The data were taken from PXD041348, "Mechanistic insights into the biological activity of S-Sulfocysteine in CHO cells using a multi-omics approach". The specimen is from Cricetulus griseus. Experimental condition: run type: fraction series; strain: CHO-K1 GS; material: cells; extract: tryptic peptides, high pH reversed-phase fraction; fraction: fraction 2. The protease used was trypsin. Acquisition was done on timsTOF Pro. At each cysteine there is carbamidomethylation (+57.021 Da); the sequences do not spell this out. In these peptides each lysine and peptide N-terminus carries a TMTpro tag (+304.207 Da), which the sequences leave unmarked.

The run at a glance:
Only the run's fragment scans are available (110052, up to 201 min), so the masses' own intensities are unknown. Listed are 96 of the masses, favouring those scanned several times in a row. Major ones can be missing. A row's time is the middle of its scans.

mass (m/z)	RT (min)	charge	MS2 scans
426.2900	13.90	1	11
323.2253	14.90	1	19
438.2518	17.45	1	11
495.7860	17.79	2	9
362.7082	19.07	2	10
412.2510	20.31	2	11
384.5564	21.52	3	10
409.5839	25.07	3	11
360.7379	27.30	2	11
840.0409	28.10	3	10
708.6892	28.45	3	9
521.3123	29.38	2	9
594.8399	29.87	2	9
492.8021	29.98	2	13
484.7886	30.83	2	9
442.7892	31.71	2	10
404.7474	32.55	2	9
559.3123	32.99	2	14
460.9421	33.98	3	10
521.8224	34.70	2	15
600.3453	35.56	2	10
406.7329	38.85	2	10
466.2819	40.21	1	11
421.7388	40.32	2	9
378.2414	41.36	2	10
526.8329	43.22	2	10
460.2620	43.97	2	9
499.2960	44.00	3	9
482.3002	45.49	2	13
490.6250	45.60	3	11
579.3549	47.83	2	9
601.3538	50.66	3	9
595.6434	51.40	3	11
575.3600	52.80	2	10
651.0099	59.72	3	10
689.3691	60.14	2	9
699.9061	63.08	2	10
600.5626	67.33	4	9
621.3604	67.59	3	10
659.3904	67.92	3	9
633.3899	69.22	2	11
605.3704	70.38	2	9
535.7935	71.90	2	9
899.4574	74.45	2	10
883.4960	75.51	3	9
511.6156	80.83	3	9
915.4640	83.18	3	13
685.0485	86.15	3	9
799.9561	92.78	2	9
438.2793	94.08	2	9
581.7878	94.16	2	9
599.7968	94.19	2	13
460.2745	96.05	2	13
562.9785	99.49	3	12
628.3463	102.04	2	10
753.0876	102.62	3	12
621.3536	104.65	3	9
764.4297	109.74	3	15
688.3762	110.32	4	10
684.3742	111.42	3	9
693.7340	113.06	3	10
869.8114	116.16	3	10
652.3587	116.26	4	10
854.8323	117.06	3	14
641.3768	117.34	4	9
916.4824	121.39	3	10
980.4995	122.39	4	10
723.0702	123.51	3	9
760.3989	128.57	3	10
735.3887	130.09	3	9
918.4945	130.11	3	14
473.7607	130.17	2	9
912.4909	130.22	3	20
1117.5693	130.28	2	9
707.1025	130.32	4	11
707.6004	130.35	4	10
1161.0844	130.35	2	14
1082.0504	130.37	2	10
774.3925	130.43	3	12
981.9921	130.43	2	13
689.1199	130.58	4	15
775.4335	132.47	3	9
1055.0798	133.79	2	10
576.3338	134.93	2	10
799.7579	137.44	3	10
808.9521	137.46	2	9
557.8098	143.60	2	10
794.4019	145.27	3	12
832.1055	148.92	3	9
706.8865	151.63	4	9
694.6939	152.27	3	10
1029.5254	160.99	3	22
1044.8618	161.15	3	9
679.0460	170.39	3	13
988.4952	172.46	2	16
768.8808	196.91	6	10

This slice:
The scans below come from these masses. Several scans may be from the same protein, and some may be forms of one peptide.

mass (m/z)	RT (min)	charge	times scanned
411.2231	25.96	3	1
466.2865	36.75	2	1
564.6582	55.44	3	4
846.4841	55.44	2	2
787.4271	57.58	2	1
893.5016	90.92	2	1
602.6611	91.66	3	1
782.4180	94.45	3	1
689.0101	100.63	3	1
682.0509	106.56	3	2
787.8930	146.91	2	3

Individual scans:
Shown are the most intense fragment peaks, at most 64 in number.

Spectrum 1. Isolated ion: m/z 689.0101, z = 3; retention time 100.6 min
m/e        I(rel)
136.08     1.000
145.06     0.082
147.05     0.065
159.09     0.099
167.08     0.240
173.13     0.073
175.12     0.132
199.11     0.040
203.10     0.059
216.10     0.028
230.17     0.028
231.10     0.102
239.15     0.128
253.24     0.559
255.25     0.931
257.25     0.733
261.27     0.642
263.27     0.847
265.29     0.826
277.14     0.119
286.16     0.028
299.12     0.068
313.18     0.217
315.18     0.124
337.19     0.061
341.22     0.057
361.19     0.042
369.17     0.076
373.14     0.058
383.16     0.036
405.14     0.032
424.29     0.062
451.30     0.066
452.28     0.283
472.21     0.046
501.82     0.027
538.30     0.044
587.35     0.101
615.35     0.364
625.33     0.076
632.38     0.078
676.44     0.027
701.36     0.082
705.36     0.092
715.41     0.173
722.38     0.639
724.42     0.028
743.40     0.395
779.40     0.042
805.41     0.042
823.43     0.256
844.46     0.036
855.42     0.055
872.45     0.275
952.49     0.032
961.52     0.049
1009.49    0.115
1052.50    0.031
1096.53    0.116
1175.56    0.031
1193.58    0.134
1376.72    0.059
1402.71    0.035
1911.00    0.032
Sequences that fit:
- FYQEPSGETPSSLYR: 99%
Fragment annotation: 538.30 [y4]; 625.33 [y5]; 722.38 [y6]; 823.43 [y7]; 952.49 [y8]; 1009.49 [y9]; 1096.53 [y10]; 1193.58 [y11]; 452.28 [b1]; 615.35 [b2]; 743.40 [b3]; 872.45 [b4]; 705.36 [y6-NH3]; 805.41 [y7-H2O]; 1175.56 [y11-H2O]; 855.42 [b4-NH3]; 424.29 [a1]; 587.35 [a2]; 715.41 [a3]; 844.46 [a4]; 472.21 [internal-PSGET]; 136.08 [immonium Y]

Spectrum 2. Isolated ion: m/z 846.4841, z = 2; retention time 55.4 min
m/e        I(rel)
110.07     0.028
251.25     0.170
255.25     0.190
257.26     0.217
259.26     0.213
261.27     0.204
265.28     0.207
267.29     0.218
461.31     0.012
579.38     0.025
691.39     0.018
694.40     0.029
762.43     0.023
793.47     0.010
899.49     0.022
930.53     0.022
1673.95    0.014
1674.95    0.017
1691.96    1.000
Sequences that fit:
- GVTEAHVDQK: 90%
Fragment annotation: 579.38 [y2]; 694.40 [y3]; 793.47 [y4]; 930.53 [y5]; 461.31 [b2]; 691.39 [b4]; 762.43 [b5]; 899.49 [b6]; 1691.96 [parent]; 110.07 [immonium H]

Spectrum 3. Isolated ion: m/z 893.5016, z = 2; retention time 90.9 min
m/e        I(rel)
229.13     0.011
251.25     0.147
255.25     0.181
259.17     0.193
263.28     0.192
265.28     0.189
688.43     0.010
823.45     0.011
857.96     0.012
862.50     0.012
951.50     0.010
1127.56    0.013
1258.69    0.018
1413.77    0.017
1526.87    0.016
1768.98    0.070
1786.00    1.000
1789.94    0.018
Sequences that fit:
- NGVIFQEGGEK: 90%
Fragment annotation: 823.45 [y5]; 951.50 [y6]; 688.43 [b4]; 1786.00 [parent]

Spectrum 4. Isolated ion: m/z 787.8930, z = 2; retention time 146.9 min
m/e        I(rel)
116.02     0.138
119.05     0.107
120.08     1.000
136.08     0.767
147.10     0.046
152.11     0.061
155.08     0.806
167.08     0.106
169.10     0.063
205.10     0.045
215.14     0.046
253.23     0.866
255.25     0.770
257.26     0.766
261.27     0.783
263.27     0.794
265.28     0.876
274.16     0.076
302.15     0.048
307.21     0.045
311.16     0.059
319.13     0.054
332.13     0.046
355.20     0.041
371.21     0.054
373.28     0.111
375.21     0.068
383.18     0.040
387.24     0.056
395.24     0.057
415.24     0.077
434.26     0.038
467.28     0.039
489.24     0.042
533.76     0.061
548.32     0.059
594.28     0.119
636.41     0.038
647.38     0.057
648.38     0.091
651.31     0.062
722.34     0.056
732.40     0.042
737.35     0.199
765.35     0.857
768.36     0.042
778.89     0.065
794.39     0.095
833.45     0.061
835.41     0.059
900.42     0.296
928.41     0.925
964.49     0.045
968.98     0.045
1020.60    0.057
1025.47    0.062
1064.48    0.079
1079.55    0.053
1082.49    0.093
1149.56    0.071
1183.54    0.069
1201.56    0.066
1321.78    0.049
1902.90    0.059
Sequences that fit:
- ECGNYPGFLTI: 99%
Fragment annotation: 647.38 [y6]; 434.26 [b1]; 594.28 [b2]; 651.31 [b3]; 765.35 [b4]; 928.41 [b5]; 1025.47 [b6]; 1082.49 [b7]; 215.14 [y2-H2O]; 964.49 [y9-NH3]; 1064.48 [b7-H2O]; 900.42 [a5]; 778.89 [parent-H2O++]; 302.15 [internal-PGF]; 120.08 [immonium F]; 136.08 [immonium Y]

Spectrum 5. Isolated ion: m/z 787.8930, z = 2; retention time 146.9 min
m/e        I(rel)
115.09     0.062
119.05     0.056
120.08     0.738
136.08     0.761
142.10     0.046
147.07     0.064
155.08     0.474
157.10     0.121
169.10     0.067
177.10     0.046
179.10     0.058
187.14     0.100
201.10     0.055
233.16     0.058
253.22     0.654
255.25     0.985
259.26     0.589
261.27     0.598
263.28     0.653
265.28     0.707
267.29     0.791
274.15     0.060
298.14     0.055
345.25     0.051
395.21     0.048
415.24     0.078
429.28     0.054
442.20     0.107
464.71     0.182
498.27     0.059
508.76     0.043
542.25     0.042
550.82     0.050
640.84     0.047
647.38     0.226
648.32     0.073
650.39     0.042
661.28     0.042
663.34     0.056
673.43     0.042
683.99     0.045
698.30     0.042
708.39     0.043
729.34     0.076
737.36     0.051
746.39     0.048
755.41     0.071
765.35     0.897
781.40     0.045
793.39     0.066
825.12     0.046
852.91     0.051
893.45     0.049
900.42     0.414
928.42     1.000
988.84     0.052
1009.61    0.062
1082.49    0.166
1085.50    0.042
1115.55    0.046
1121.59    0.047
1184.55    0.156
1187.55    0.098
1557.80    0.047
Sequences that fit:
- ECGNYPGFLTI: 40%
Fragment annotation: 647.38 [y6]; 765.35 [b4]; 928.42 [b5]; 1082.49 [b7]; 737.36 [a4]; 900.42 [a5]; 120.08 [immonium F]; 136.08 [immonium Y]

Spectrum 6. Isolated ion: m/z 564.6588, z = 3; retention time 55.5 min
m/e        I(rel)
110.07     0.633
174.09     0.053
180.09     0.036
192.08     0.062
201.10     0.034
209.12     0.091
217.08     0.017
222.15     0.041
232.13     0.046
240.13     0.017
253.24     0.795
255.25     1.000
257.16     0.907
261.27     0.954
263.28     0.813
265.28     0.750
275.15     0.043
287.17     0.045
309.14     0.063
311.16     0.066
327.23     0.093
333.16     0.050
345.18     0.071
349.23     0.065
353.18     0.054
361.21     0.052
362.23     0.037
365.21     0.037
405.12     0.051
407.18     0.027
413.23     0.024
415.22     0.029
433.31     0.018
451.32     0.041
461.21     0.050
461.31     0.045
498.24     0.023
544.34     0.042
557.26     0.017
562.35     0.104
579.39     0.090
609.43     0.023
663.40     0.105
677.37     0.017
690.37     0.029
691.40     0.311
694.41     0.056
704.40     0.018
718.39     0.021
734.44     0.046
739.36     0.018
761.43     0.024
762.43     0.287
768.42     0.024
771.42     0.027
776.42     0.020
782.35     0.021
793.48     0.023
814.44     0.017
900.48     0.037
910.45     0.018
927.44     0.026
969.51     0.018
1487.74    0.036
Same neutral mass as scan 2, in a different charge state and at about the same time. The peaks in common include scan 2's b2, b4, b5, y2, y3 and y4.
Sequences that fit:
- GVTEAHVDQK: 99%
Fragment annotation: 451.32 [y1]; 579.39 [y2]; 694.41 [y3]; 793.48 [y4]; 362.23 [b1]; 461.31 [b2]; 562.35 [b3]; 691.40 [b4]; 762.43 [b5]; 677.37 [y3-NH3]; 544.34 [b3-H2O]; 433.31 [a2]; 663.40 [a4]; 734.44 [a5]; 110.07 [immonium H]

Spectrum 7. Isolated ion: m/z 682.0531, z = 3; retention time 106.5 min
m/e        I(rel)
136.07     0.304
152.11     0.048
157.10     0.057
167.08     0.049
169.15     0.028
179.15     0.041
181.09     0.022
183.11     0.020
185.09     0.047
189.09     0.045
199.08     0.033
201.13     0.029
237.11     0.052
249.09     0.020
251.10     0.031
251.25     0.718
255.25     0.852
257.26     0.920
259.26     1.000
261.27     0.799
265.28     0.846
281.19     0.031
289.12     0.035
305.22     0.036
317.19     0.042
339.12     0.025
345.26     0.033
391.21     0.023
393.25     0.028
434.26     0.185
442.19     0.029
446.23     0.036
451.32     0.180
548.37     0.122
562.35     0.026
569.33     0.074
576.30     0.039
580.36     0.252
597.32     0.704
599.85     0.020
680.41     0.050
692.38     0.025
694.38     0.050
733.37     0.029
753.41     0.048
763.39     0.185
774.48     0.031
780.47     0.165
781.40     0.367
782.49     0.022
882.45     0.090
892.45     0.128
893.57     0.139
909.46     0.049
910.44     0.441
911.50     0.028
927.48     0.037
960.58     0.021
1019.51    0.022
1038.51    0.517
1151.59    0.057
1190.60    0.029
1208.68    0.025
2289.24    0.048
Sequences that fit:
- EYPSEQIIVTEK: 99%
Fragment annotation: 451.32 [y1]; 580.36 [y2]; 780.47 [y4]; 893.57 [y5]; 434.26 [b1]; 597.32 [b2]; 694.38 [b3]; 781.40 [b4]; 910.44 [b5]; 1038.51 [b6]; 1151.59 [b7]; 562.35 [y2-H2O]; 763.39 [b4-H2O]; 892.45 [b5-H2O]; 569.33 [a2]; 753.41 [a4]; 882.45 [a5]; 136.07 [immonium Y]; 305.22 [whole tag]

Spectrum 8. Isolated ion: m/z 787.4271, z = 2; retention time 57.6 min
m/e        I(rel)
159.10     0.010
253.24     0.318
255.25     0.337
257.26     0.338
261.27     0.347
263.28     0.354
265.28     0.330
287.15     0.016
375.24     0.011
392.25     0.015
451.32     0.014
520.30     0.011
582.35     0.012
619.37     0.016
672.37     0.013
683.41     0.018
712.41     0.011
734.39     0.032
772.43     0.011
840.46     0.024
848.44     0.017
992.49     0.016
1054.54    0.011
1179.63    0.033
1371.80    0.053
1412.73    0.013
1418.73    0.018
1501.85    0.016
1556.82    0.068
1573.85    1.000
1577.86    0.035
Sequences that fit:
- SQVDNGSMK: 90%
Fragment annotation: 451.32 [y1]; 582.35 [y2]; 840.46 [y5]; 1054.54 [y7]; 392.25 [b1]; 520.30 [b2]; 619.37 [b3]; 734.39 [b4]; 848.44 [b5]; 992.49 [b7]; 1573.85 [parent]

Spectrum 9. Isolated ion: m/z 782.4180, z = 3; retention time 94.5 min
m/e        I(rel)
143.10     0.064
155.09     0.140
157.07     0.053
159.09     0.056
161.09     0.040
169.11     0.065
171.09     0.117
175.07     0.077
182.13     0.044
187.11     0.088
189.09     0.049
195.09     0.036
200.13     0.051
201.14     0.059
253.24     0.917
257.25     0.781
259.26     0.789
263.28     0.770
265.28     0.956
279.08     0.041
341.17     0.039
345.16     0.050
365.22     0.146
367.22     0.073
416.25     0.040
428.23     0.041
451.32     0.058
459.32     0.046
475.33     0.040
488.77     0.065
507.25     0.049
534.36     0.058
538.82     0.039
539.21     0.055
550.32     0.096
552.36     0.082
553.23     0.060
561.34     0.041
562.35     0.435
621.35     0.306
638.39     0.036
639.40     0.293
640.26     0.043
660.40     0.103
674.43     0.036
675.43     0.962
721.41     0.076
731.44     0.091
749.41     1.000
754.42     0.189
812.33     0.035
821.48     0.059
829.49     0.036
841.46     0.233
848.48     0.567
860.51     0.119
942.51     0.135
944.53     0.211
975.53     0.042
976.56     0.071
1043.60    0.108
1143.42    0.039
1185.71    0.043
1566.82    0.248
Sequences that fit:
- TGVLPGDVSDSATSDSTK: 99%
Fragment annotation: 451.32 [y1]; 552.36 [y2]; 639.40 [y3]; 754.42 [y4]; 841.46 [y5]; 942.51 [y6]; 562.35 [b3]; 675.43 [b4]; 944.53 [b7]; 1043.60 [b8]; 534.36 [a3]

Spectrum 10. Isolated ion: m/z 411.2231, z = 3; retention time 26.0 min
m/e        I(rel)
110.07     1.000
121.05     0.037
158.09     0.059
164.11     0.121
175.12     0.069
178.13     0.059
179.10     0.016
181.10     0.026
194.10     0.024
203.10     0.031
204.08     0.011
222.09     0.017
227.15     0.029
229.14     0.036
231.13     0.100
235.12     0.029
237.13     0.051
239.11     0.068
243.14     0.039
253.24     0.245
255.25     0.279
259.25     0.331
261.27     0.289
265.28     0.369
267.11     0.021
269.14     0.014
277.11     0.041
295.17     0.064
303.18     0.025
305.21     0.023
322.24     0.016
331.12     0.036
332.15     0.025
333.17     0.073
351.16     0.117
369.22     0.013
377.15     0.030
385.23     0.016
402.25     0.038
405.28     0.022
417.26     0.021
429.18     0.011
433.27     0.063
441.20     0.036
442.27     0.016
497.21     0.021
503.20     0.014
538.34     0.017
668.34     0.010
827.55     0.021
Sequences that fit:
- QMEHVQR: 99%
Fragment annotation: 175.12 [y1]; 303.18 [y2]; 402.25 [y3]; 433.27 [b1]; 158.09 [y1-NH3]; 385.23 [y3-NH3]; 405.28 [a1]; 110.07 [immonium H]; 305.21 [whole tag]

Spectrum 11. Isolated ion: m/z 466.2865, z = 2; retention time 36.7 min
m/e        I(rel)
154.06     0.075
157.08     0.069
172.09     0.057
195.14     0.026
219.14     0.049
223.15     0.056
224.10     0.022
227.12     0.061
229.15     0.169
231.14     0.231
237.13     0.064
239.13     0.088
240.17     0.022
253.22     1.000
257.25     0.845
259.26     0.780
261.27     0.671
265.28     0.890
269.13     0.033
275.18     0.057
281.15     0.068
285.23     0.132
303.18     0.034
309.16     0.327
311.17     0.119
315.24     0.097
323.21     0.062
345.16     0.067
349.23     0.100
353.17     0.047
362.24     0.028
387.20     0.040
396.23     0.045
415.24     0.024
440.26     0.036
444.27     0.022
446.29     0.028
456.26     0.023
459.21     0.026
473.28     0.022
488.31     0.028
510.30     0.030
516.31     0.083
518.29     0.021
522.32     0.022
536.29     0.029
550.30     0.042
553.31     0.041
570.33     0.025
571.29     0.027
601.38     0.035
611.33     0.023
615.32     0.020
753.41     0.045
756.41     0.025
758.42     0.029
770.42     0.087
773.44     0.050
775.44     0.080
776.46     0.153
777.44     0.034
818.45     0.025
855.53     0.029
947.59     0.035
Sequences that fit:
- GPGLGAR: 45%
Fragment annotation: 303.18 [y3]; 473.28 [y5]; 570.33 [y6]; 362.24 [b1]; 516.31 [b3]; 456.26 [y5-NH3]; 553.31 [y6-NH3]; 488.31 [a3]

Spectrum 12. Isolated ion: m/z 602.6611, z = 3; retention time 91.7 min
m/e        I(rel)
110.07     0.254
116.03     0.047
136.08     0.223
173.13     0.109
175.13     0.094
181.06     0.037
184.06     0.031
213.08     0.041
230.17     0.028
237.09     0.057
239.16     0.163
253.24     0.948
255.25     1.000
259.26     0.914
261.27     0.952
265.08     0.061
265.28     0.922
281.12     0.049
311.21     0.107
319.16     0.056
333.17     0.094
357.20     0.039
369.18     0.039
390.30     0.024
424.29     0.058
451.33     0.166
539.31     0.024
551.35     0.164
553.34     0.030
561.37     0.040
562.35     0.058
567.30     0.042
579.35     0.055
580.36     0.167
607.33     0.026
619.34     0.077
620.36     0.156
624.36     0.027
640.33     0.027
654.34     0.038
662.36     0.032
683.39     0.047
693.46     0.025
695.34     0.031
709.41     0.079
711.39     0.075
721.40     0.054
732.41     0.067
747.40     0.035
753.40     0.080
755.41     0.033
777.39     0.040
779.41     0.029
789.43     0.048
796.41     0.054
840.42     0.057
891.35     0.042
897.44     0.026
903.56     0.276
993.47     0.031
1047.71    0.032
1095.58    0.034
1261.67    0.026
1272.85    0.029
Sequences that fit:
- FVCEGTVEEK: 90%
Fragment annotation: 451.33 [y1]; 580.36 [y2]; 709.41 [y3]; 1095.58 [y7]; 551.35 [b2]; 711.39 [b3]; 840.42 [b4]; 897.44 [b5]; 562.35 [y2-H2O]; 424.29 [a1]; 683.39 [a3]

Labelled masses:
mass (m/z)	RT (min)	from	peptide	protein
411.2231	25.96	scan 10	QMEHVQR	Thoc2
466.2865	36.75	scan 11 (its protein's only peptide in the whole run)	GPGLGAR (only a guess)	Atosb, if the peptide is right (rests on one peptide)
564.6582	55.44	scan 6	GVTEAHVDQK	Gatd3
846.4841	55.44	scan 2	GVTEAHVDQK	Gatd3
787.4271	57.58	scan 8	SQVDNGSMK	Ttf2
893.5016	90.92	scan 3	NGVIFQEGGEK	Thoc2
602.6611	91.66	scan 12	FVCEGTVEEK	Ttf2
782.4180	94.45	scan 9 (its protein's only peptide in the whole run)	TGVLPGDVSDSATSDSTK	Arhgap21 (rests on one peptide)
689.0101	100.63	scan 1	FYQEPSGETPSSLYR	Thoc2
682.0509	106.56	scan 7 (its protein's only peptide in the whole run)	EYPSEQIIVTEK	Dda1 (rests on one peptide)
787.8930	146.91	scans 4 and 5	ECGNYPGFLTI	Thoc2

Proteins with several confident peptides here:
- Scans 1, 3, 4 and 10: 4 peptides of THO complex subunit 2 (Thoc2, A0A8C2M7L1). These scans cover residues 254-268, 751-761, 945-951 and 1063-1073 of its 1620 residues. Scan 5 may belong here too.
- Scans 8 and 12: 2 peptides of Transcription termination factor 2 (Ttf2, A0A8C2LKP0). These scans cover residues 749-757 and 1069-1078 of its 1115 residues.